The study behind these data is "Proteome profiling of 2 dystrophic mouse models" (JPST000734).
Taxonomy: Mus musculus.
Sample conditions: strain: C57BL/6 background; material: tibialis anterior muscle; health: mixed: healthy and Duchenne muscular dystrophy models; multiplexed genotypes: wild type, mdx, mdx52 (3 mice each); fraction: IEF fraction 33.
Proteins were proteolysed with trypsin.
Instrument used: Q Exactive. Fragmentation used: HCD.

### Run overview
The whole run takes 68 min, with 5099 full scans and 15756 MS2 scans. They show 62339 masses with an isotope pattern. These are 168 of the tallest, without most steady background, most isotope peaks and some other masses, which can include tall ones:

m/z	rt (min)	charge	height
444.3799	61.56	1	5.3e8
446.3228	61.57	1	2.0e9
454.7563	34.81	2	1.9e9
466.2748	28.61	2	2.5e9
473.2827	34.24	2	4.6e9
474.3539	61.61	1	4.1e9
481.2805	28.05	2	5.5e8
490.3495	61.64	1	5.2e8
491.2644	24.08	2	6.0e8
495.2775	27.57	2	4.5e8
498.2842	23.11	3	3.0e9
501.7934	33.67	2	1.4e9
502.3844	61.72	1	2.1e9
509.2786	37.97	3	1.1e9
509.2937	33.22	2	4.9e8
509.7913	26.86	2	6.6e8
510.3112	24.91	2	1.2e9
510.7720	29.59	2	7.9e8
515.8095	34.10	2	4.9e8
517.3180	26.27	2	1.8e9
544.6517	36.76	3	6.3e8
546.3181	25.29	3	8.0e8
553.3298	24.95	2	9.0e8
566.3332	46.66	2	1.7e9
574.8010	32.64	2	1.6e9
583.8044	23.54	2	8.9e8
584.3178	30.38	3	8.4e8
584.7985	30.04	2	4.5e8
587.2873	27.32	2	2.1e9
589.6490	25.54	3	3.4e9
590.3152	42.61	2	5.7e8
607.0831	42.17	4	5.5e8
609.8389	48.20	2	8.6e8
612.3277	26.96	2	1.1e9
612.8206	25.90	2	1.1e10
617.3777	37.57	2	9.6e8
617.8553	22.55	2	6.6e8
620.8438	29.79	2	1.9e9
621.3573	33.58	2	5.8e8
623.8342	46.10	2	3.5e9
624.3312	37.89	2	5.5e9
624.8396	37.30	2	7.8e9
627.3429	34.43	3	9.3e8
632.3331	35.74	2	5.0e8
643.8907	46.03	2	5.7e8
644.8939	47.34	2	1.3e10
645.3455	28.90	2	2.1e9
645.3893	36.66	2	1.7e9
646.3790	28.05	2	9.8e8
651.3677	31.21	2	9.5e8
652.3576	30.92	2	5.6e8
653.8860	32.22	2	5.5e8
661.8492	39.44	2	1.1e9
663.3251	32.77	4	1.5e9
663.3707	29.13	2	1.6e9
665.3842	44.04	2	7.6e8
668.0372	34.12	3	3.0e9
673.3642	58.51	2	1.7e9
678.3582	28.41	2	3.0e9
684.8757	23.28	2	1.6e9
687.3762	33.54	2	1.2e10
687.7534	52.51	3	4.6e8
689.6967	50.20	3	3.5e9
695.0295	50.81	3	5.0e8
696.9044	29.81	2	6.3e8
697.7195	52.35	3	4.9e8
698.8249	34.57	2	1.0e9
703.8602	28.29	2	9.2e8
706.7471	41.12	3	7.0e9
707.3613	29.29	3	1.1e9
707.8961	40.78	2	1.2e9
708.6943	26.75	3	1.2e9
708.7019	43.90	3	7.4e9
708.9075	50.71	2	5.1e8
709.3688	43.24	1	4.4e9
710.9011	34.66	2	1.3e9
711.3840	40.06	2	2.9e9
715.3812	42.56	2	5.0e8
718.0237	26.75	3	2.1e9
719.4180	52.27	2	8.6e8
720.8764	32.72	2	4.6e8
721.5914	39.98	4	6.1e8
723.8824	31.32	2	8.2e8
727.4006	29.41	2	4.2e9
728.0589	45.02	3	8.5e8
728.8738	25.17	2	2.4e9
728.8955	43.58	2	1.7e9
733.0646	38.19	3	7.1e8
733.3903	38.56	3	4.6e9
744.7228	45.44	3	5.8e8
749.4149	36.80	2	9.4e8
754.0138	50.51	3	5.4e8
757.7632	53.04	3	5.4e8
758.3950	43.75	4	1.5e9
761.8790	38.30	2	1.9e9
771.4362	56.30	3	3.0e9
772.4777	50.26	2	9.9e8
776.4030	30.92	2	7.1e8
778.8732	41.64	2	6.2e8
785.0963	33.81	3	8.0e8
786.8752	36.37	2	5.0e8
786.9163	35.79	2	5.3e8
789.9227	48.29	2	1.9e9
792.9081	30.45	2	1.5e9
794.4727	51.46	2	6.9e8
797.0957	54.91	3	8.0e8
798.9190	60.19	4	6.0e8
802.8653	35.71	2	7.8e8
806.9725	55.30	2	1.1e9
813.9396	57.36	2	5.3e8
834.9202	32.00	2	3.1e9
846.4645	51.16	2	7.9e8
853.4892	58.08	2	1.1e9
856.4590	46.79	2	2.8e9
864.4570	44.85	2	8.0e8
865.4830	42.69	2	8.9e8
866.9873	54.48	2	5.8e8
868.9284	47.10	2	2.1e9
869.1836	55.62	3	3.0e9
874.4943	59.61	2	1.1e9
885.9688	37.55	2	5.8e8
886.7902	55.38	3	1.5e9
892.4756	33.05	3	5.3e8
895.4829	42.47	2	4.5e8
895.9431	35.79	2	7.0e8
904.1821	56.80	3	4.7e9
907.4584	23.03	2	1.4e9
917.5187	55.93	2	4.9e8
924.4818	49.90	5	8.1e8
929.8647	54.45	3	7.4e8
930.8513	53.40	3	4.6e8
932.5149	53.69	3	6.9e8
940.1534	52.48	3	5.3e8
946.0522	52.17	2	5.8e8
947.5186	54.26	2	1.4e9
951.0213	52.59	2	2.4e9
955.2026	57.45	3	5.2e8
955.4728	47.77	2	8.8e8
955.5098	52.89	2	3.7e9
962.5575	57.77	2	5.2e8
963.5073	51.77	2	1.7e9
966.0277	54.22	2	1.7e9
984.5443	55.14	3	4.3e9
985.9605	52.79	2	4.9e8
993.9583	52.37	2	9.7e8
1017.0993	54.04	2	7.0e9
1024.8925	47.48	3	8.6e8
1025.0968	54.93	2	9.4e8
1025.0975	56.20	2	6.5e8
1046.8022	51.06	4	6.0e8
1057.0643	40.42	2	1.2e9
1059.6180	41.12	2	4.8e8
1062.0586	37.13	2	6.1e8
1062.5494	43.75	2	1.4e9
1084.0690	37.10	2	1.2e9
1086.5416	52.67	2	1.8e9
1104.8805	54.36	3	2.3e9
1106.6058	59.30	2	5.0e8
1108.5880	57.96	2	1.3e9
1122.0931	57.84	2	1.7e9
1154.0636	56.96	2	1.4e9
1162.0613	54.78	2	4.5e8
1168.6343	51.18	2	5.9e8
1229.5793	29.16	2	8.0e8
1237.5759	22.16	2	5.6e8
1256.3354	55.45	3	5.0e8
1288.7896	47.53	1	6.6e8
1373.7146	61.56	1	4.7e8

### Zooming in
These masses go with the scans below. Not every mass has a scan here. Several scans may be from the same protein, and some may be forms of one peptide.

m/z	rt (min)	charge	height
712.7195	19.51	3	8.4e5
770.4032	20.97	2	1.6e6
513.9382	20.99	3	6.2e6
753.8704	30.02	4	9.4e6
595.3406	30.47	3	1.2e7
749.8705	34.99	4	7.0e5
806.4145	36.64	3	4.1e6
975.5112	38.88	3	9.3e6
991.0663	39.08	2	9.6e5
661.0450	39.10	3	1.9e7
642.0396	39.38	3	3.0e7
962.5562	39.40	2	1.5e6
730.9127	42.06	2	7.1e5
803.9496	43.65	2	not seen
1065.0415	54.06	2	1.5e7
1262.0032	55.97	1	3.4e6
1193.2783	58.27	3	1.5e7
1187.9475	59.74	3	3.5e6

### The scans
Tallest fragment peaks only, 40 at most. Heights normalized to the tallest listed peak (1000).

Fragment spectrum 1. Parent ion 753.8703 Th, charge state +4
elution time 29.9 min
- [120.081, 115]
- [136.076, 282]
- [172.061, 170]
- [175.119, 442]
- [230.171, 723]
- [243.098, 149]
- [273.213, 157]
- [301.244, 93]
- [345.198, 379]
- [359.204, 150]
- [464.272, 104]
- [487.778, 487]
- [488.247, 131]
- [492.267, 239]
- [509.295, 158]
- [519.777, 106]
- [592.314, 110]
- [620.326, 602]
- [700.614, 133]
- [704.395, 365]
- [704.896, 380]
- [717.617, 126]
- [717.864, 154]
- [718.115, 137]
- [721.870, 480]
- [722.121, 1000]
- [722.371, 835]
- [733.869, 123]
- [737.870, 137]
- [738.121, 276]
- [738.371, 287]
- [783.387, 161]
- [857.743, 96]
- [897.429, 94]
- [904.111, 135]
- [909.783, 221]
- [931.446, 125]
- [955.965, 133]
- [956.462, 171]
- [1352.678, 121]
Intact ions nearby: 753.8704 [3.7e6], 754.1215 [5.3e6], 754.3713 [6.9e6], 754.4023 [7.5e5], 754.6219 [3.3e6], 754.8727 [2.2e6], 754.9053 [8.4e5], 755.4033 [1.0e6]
Proposed peptide: [TMT6plex]-DFQYNEEEM[Oxidation]K[TMT6plex]ADK[TMT6plex]EEM[Oxidation]TR
Confidence: 90%
Fragment matches: 175.119 = y1 | 519.777 = y6²⁺ | 345.198 = b1 | 492.267 = b2 | 620.326 = b3 | 783.387 = b4 | 897.429 = b5 | 359.204 = y3-CH4SO | 488.247 = y4-CH4SO | 487.778 = y6-CH4SO²⁺ | 464.272 = a2 | 737.870 = precursor-CH4SO⁴⁺ | 120.081 = imm(F) | 136.076 = imm(Y) | 230.171 = tag ion | 738.121 = precursor-CH4SO⁴⁺ M+1 | 738.371 = precursor-CH4SO⁴⁺ M+2

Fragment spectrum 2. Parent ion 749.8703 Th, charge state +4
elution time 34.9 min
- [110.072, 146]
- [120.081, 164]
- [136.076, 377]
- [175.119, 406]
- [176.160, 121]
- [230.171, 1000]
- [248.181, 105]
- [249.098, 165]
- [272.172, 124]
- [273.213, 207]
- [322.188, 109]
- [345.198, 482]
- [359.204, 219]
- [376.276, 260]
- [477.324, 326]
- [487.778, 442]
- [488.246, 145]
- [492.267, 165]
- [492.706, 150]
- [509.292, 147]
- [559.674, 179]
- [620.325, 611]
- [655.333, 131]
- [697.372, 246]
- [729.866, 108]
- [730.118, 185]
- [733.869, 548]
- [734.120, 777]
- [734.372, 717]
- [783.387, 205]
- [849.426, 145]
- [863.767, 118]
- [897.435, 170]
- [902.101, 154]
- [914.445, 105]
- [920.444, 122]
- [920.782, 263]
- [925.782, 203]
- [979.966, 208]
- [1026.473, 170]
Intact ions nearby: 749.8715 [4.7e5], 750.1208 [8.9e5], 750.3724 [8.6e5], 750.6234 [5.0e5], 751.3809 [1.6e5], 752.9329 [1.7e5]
Against scan 1, the neutral mass is about 16.00 Da lighter. The peaks in common include scan 1's b1, b2, b3, b4, b5 and y1.
Proposed peptide: [TMT6plex]-DFQYNEEEMK[TMT6plex]ADK[TMT6plex]EEM[Oxidation]TR
Confidence: 75%
Other possibilities: [TMT6plex]-DFQYNEEEM[Oxidation]K[TMT6plex]ADK[TMT6plex]EEMTR, 15%
The peaks do not settle the modification site.
Fragment matches under the best match: 175.119 = y1 | 345.198 = b1 | 492.267 = b2 | 620.325 = b3 | 783.387 = b4 | 897.435 = b5 | 1026.473 = b6 | 979.966 = b12²⁺ | 359.204 = y3-CH4SO | 488.246 = y4-CH4SO | 733.869 = precursor-CH4SO⁴⁺ | 120.081 = imm(F) | 136.076 = imm(Y) | 230.171 = tag ion | 734.120 = precursor-CH4SO⁴⁺ M+1 | 734.372 = precursor-CH4SO⁴⁺ M+2

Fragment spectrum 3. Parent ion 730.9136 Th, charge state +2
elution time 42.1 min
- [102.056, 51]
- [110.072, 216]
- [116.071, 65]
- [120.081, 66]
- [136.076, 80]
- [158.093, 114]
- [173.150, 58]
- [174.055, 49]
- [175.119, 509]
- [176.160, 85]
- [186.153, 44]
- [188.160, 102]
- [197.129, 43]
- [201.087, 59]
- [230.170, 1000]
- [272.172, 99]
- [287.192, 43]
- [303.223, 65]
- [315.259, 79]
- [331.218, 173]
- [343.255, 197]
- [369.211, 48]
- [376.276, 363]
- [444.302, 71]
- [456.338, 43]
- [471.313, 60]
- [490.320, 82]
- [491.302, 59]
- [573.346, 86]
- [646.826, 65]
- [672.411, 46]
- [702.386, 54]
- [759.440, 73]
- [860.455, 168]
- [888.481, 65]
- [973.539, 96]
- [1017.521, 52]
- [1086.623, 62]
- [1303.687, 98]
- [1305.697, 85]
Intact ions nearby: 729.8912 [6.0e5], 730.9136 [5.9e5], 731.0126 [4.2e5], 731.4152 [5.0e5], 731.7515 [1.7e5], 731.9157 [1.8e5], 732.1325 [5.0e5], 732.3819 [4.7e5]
Proposed peptide: [TMT6plex]-TIEETGILAER
Confidence: 99%
Fragment matches: 175.119 = y1 | 759.440 = y7 | 888.481 = y8 | 1017.521 = y9 | 331.218 = b1 | 444.302 = b2 | 573.346 = b3 | 702.386 = b4 | 860.455 = b6 | 973.539 = b7 | 1086.623 = b8 | 158.093 = y1-NH3 | 303.223 = a1 | 102.056 = imm(E) | 230.170 = tag ion

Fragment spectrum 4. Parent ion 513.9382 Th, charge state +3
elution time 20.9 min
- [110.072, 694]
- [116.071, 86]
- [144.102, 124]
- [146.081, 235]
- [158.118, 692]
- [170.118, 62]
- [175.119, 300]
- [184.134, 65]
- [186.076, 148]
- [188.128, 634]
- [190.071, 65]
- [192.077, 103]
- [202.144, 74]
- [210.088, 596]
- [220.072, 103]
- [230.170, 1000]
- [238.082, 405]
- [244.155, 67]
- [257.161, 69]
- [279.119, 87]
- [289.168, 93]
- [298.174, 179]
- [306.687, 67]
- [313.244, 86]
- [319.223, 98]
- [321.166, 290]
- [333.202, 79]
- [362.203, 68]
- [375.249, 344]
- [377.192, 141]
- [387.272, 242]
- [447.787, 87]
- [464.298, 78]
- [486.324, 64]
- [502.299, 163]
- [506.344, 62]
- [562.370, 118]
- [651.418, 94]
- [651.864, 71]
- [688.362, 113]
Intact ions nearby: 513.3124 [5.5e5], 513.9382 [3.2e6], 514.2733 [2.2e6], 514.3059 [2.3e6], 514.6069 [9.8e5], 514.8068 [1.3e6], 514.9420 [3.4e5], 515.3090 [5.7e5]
Proposed peptide: [TMT6plex]-HK[Succinyl]QEADDIVR
Confidence: 90%
Fragment matches: 175.119 = y1 | 387.272 = y3 | 502.299 = y4 | 688.362 = y6 | 298.174 = b2²⁺ | 362.203 = b3²⁺ | 257.161 = y2-NH3 | 289.168 = b2-H2O²⁺ | 110.072 = imm(H) | 230.170 = tag ion

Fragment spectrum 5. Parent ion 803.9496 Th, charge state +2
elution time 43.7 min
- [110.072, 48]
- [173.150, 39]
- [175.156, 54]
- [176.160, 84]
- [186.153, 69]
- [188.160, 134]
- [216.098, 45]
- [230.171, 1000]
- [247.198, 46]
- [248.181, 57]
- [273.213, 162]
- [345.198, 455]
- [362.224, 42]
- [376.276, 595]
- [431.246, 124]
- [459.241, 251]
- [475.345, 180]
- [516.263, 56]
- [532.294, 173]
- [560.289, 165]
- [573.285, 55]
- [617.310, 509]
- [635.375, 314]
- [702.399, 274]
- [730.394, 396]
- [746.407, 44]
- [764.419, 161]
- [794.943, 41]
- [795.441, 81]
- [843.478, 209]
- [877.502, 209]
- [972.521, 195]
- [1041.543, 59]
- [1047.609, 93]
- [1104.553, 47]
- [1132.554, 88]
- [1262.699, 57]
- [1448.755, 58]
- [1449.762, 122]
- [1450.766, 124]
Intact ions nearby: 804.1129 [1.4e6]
Proposed peptide: [TMT6plex]-DNTGILEC[Carbamidomethyl]VK[TMT6plex]
Confidence: 99%
Fragment matches: 376.276 = y1 | 475.345 = y2 | 635.375 = y3 | 764.419 = y4 | 877.502 = y5 | 1047.609 = y7 | 1262.699 = y9 | 345.198 = b1 | 459.241 = b2 | 560.289 = b3 | 617.310 = b4 | 730.394 = b5 | 843.478 = b6 | 972.521 = b7 | 1132.554 = b8 | 746.407 = y4-H2O | 431.246 = a2 | 532.294 = a3 | 702.399 = a5 | 1104.553 = a8 | 794.943 = precursor-H2O²⁺ | 795.441 = precursor-NH3²⁺ | 216.098 = int(NT) | 230.171 = tag ion

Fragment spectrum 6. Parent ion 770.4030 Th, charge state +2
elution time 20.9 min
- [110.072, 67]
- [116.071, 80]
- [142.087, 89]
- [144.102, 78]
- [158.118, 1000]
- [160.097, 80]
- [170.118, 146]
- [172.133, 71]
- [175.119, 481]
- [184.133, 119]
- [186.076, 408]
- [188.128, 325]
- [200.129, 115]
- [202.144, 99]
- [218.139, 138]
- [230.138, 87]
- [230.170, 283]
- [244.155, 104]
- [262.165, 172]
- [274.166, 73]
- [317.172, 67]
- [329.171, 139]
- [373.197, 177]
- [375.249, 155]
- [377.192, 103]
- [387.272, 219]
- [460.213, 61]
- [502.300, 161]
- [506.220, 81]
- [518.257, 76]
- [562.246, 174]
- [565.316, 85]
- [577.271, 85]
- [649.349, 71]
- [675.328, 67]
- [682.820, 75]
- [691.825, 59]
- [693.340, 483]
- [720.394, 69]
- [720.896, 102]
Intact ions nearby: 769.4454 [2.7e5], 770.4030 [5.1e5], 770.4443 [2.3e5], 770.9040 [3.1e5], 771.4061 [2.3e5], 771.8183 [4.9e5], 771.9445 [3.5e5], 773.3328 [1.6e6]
Proposed peptide: [TMT6plex]-HK[Succinyl]QEADDIVR
Confidence: 40%
Other possibilities: other, 60%
Fragment matches: 175.119 = y1 | 387.272 = y3 | 502.300 = y4 | 577.271 = b7²⁺ | 110.072 = imm(H) | 230.170 = tag ion

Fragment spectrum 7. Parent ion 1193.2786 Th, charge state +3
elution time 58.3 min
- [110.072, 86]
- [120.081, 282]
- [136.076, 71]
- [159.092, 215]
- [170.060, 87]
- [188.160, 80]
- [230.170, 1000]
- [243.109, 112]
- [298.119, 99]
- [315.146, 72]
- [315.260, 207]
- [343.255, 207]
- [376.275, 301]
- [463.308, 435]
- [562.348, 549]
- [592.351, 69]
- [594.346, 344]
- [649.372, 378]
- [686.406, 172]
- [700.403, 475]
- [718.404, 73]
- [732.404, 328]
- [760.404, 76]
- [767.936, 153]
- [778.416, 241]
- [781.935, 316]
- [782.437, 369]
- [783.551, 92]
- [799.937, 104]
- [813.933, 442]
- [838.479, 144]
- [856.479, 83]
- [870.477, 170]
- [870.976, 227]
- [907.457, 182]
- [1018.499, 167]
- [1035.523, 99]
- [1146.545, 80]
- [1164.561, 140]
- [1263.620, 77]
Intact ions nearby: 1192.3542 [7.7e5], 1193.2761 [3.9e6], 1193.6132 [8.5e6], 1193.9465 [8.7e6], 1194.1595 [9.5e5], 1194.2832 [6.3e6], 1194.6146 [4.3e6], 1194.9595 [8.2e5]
Proposed peptide: [TMT6plex]-IM[Oxidation]K[TMT6plex]PQDFEYIWQNFVEQEEGESK[TMT6plex]
Confidence: 99%
Fragment matches: 376.275 = y1 | 463.308 = y2 | 592.351 = y3 | 649.372 = y4 | 778.416 = y5 | 907.457 = y6 | 1035.523 = y7 | 1164.561 = y8 | 1263.620 = y9 | 343.255 = b1 | 594.346 = b6²⁺ | 732.404 = b8²⁺ | 813.933 = b9²⁺ | 870.477 = b10²⁺ | 760.404 = y5-H2O | 1018.499 = y7-NH3 | 1146.545 = y8-H2O | 783.551 = b3-CH4SO | 315.260 = a1 | 243.109 = int(QN) | 315.146 = int(WQ) | 120.081 = imm(F) | 136.076 = imm(Y) | 159.092 = imm(W) | 230.170 = tag ion | 870.976 = b10²⁺ M+1

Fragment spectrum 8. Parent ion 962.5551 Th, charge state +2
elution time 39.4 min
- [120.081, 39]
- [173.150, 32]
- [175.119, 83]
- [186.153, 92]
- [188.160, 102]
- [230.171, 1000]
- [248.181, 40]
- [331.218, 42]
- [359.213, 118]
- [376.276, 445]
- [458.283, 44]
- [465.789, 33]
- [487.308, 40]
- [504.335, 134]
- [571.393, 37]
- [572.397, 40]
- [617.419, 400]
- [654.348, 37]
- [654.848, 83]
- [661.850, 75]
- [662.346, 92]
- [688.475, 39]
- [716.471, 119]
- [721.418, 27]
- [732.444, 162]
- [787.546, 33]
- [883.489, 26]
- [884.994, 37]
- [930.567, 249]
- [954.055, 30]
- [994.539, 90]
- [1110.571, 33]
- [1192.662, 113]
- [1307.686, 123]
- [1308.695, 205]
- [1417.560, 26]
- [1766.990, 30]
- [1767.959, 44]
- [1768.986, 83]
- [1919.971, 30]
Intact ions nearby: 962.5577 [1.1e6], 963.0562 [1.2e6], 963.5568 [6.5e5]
Proposed peptide: [TMT6plex]-EK[TMT6plex]VDFDDIQK[TMT6plex]
Confidence: 99%
Fragment matches: 376.276 = y1 | 504.335 = y2 | 617.419 = y3 | 732.444 = y4 | 994.539 = y6 | 359.213 = b1 | 716.471 = b2 | 930.567 = b4 | 1192.662 = b6 | 1307.686 = b7 | 654.348 = b7²⁺ | 487.308 = y2-NH3 | 331.218 = a1 | 688.475 = a2 | 787.546 = a3 | 120.081 = imm(F) | 230.171 = tag ion

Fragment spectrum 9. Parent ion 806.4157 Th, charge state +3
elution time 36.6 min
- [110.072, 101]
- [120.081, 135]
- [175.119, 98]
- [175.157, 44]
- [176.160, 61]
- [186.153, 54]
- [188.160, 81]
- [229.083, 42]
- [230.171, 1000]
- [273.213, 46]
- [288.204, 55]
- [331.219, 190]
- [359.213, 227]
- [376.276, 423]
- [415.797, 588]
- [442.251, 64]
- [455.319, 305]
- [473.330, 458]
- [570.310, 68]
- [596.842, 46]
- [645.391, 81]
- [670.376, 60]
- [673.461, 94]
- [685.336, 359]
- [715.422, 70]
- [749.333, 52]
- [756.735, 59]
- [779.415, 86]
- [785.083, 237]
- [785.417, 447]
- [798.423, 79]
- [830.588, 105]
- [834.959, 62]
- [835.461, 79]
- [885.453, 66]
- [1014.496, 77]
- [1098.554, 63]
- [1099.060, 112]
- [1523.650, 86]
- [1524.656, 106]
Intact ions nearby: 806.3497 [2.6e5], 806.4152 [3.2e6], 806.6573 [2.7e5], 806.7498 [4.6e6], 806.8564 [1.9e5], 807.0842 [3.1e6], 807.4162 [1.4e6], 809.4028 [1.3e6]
Proposed peptide: [TMT6plex]-EM[Oxidation]QDLSEFC[Carbamidomethyl]SDK[TMT6plex]PK[TMT6plex]
Confidence: 99%
Fragment matches: 376.276 = y1 | 473.330 = y2 | 830.588 = y3 | 415.797 = y3²⁺ | 596.842 = y6²⁺ | 670.376 = y7²⁺ | 834.959 = y10²⁺ | 359.213 = b1 | 749.333 = b4 | 455.319 = y2-H2O | 442.251 = b2-CH4SO | 570.310 = b3-CH4SO | 685.336 = b4-CH4SO | 798.423 = b5-CH4SO | 885.453 = b6-CH4SO | 1014.496 = b7-CH4SO | 1523.650 = b11-CH4SO | 331.219 = a1 | 785.083 = precursor-CH4SO³⁺ | 120.081 = imm(F) | 230.171 = tag ion | 785.417 = precursor-CH4SO³⁺ M+1 | 835.461 = y10²⁺ M+1 | 1524.656 = b11-CH4SO M+1

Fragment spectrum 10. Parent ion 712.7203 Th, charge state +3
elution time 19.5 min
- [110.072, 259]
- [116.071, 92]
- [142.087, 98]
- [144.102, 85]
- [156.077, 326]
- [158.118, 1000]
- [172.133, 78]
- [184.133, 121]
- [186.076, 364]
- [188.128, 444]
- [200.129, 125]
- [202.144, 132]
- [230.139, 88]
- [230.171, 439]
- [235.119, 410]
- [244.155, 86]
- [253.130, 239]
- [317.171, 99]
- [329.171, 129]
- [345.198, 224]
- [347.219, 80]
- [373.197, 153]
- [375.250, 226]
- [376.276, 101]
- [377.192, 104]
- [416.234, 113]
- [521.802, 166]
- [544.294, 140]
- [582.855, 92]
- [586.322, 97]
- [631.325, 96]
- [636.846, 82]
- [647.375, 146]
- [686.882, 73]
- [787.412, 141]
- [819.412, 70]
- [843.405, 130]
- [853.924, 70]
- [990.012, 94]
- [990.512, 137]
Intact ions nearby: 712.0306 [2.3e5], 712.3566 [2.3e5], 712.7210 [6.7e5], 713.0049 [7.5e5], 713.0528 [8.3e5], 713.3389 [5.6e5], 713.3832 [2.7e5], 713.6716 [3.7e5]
Proposed peptide: [TMT6plex]-DAQSPDESK[TMT6plex]TNEK[TMT6plex]
Confidence: 99%
Fragment matches: 376.276 = y1 | 582.855 = y6²⁺ | 647.375 = y7²⁺ | 345.198 = b1 | 416.234 = b2 | 544.294 = b3 | 631.325 = b4 | 843.405 = b6 | 244.155 = y2-H2O²⁺ | 230.171 = tag ion

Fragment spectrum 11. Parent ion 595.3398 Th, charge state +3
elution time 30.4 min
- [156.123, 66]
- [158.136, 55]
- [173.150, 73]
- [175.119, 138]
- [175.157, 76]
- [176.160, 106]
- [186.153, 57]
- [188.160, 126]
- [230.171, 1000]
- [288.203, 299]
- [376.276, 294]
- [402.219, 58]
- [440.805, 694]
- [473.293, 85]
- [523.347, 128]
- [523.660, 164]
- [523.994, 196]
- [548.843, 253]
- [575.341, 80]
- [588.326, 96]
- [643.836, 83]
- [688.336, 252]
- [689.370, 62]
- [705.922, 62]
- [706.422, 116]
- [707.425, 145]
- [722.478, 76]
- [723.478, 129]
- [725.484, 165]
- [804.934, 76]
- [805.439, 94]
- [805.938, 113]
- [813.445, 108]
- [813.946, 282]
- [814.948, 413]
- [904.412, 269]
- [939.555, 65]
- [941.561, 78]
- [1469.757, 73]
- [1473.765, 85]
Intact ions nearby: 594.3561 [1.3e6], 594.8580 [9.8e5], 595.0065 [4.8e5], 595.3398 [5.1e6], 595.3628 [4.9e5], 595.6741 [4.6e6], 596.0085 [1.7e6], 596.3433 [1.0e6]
Proposed peptide: [TMT6plex]-DK[Succinyl]DTDK[TMT6plex]FK[TMT6plex]
Confidence: 75%
Other possibilities: other, 25%
Fragment matches: 376.276 = y1 | 523.347 = y2 | 440.805 = y3²⁺ | 548.843 = y5²⁺ | 688.336 = b3 | 904.412 = b5 | 689.370 = int(DTDK[TMT6plex]) | 230.171 = tag ion

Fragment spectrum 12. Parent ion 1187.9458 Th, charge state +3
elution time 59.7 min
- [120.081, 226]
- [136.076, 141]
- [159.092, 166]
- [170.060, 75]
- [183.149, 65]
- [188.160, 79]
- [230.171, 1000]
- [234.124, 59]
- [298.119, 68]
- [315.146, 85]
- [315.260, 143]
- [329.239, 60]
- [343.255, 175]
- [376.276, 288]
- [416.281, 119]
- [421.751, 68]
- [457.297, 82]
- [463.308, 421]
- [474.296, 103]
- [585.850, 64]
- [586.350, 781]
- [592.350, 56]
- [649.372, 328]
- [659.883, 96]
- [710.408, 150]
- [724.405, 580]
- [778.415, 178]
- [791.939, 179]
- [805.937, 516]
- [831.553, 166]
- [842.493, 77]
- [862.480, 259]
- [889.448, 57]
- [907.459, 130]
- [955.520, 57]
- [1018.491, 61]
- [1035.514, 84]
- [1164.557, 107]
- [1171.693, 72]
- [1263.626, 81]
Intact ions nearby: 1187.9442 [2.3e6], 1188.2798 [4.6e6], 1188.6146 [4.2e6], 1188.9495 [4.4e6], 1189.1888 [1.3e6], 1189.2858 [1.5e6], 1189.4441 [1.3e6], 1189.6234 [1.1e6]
Compared with scan 7, this peptide measures about 16.00 Da lighter. The peaks in common include that scan's y2, y3, y4, y5, y6, y7, y8 and y9. Shifted by that mass, divided by the ion's charge: scan 7's b6²⁺ to 586.350, b8²⁺ to 724.405, b9²⁺ to 805.937, b10²⁺ to 862.480.
Proposed peptide: [TMT6plex]-IMK[TMT6plex]PQDFEYIWQNFVEQEEGESK[TMT6plex]
Confidence: 99%
Fragment matches: 376.276 = y1 | 463.308 = y2 | 592.350 = y3 | 649.372 = y4 | 778.415 = y5 | 907.459 = y6 | 1035.514 = y7 | 1164.557 = y8 | 1263.626 = y9 | 343.255 = b1 | 474.296 = b2 | 831.553 = b3 | 416.281 = b3²⁺ | 1171.693 = b6 | 586.350 = b6²⁺ | 659.883 = b7²⁺ | 724.405 = b8²⁺ | 805.937 = b9²⁺ | 862.480 = b10²⁺ | 955.520 = b11²⁺ | 889.448 = y6-H2O | 1018.491 = y7-NH3 | 315.260 = a1 | 315.146 = int(WQ) | 120.081 = imm(F) | 136.076 = imm(Y) | 159.092 = imm(W) | 230.171 = tag ion

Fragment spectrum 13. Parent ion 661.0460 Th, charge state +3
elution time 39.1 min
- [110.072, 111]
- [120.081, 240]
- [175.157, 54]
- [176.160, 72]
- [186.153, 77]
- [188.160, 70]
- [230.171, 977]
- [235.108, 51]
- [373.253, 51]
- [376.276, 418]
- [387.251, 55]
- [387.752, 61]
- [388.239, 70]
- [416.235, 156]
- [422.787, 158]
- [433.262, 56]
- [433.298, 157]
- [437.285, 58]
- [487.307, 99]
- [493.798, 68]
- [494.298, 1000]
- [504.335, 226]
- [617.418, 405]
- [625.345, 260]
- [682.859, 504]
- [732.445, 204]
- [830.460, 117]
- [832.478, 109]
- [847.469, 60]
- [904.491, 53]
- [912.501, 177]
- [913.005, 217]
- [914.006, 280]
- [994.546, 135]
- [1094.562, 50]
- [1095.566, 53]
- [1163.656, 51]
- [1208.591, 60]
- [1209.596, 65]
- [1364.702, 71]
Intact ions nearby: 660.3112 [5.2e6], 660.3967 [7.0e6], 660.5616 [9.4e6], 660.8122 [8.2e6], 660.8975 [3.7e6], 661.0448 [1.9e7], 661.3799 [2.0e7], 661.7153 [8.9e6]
Compared with scan 8, the neutral mass is about 57.02 Da heavier. Shared peaks include scan 8's y1, y2, y3, y4 and y6. Shifted by that mass, divided by the ion's charge: that scan's b1 to 416.235 (b2 here), b7 to 1364.702 (b8 here), b7²⁺ to 682.859 (b8²⁺ here).
Proposed peptide: [TMT6plex]-GEK[TMT6plex]VDFDDIQK[TMT6plex]
Confidence: 99%
Fragment matches: 376.276 = y1 | 504.335 = y2 | 617.418 = y3 | 732.445 = y4 | 847.469 = y5 | 994.546 = y6 | 416.235 = b2 | 387.251 = b3²⁺ | 494.298 = b5²⁺ | 625.345 = b7²⁺ | 1364.702 = b8 | 682.859 = b8²⁺ | 487.307 = y2-NH3 | 388.239 = a2 | 120.081 = imm(F) | 230.171 = tag ion

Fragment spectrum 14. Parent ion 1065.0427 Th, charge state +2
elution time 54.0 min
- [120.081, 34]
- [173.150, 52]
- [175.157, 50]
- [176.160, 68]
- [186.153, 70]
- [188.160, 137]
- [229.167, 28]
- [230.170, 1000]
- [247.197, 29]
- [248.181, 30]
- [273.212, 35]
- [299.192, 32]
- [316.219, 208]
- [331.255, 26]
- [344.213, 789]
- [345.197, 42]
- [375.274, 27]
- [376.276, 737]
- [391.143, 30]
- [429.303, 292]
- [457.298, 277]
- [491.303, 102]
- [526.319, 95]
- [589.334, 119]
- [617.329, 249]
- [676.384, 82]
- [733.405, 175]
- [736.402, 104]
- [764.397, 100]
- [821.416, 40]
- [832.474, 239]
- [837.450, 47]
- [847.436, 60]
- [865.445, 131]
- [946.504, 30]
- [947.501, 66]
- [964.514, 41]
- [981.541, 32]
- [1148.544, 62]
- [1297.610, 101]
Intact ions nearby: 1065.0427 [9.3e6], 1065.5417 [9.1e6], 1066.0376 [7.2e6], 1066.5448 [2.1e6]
Proposed peptide: [TMT6plex]-NIC[Carbamidomethyl]FTVW[Dioxidation]DVGGQDK[TMT6plex]
Confidence: 90%
Fragment matches: 376.276 = y1 | 491.303 = y2 | 676.384 = y4 | 733.405 = y5 | 832.474 = y6 | 947.501 = y7 | 344.213 = b1 | 457.298 = b2 | 617.329 = b3 | 764.397 = b4 | 865.445 = b5 | 964.514 = b6 | 1297.610 = b8 | 1148.544 = y8-NH3 | 847.436 = b5-H2O | 946.504 = b6-H2O | 316.219 = a1 | 429.303 = a2 | 589.334 = a3 | 736.402 = a4 | 837.450 = a5 | 120.081 = imm(F) | 230.170 = tag ion

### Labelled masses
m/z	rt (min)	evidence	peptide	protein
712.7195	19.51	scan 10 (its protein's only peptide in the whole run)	[TMT6plex]-DAQSPDESK[TMT6plex]TNEK[TMT6plex]	Pds5a (rests on one peptide)
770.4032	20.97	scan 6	[TMT6plex]-HK[Succinyl]QEADDIVR (only a guess)	Lamc1, if the peptide is right
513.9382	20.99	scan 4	[TMT6plex]-HK[Succinyl]QEADDIVR	Lamc1
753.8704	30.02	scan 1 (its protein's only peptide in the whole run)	[TMT6plex]-DFQYNEEEM[Oxidation]K[TMT6plex]ADK[TMT6plex]EEM[Oxidation]TR	Atp6v1c1 (rests on one peptide)
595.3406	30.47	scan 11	[TMT6plex]-DK[Succinyl]DTDK[TMT6plex]FK[TMT6plex] (uncertain)	Eif4h, if the peptide is right
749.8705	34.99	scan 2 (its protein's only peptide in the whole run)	[TMT6plex]-DFQYNEEEMK[TMT6plex]ADK[TMT6plex]EEM[Oxidation]TR (site uncertain)	Atp6v1c1 (rests on one peptide)
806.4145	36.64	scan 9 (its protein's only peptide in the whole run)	[TMT6plex]-EM[Oxidation]QDLSEFC[Carbamidomethyl]SDK[TMT6plex]PK[TMT6plex]	Ccdc47 (rests on one peptide)
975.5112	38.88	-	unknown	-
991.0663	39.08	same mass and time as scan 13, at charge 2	[TMT6plex]-GEK[TMT6plex]VDFDDIQK[TMT6plex]	Tnnt3
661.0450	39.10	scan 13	[TMT6plex]-GEK[TMT6plex]VDFDDIQK[TMT6plex]	Tnnt3
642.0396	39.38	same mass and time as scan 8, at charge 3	[TMT6plex]-EK[TMT6plex]VDFDDIQK[TMT6plex]	Tnnt3
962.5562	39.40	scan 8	[TMT6plex]-EK[TMT6plex]VDFDDIQK[TMT6plex]	Tnnt3
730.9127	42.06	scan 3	[TMT6plex]-TIEETGILAER	Lamc1
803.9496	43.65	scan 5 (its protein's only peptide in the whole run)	[TMT6plex]-DNTGILEC[Carbamidomethyl]VK[TMT6plex]	Slc25a46 (rests on one peptide)
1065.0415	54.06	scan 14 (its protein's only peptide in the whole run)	[TMT6plex]-NIC[Carbamidomethyl]FTVW[Dioxidation]DVGGQDK[TMT6plex]	Arf4 (or a close relative) (rests on one peptide)
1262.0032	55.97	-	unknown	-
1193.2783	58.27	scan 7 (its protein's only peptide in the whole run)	[TMT6plex]-IM[Oxidation]K[TMT6plex]PQDFEYIWQNFVEQEEGESK[TMT6plex]	Apobec2 (rests on one peptide)
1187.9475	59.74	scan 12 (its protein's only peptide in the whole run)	[TMT6plex]-IMK[TMT6plex]PQDFEYIWQNFVEQEEGESK[TMT6plex]	Apobec2 (rests on one peptide)

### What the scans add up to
- Scans 3 and 4: 2 peptides of Laminin subunit gamma-1 (Lamc1, P02468). These scans cover residues 1121-1131 and 1188-1197 of its 1607 residues. Scan 6 may belong here too.
- Scans 8 and 13: 2 peptides of Troponin T, fast skeletal muscle (Tnnt3, Q9QZ47). These scans cover residues 65-75 of its 272 residues.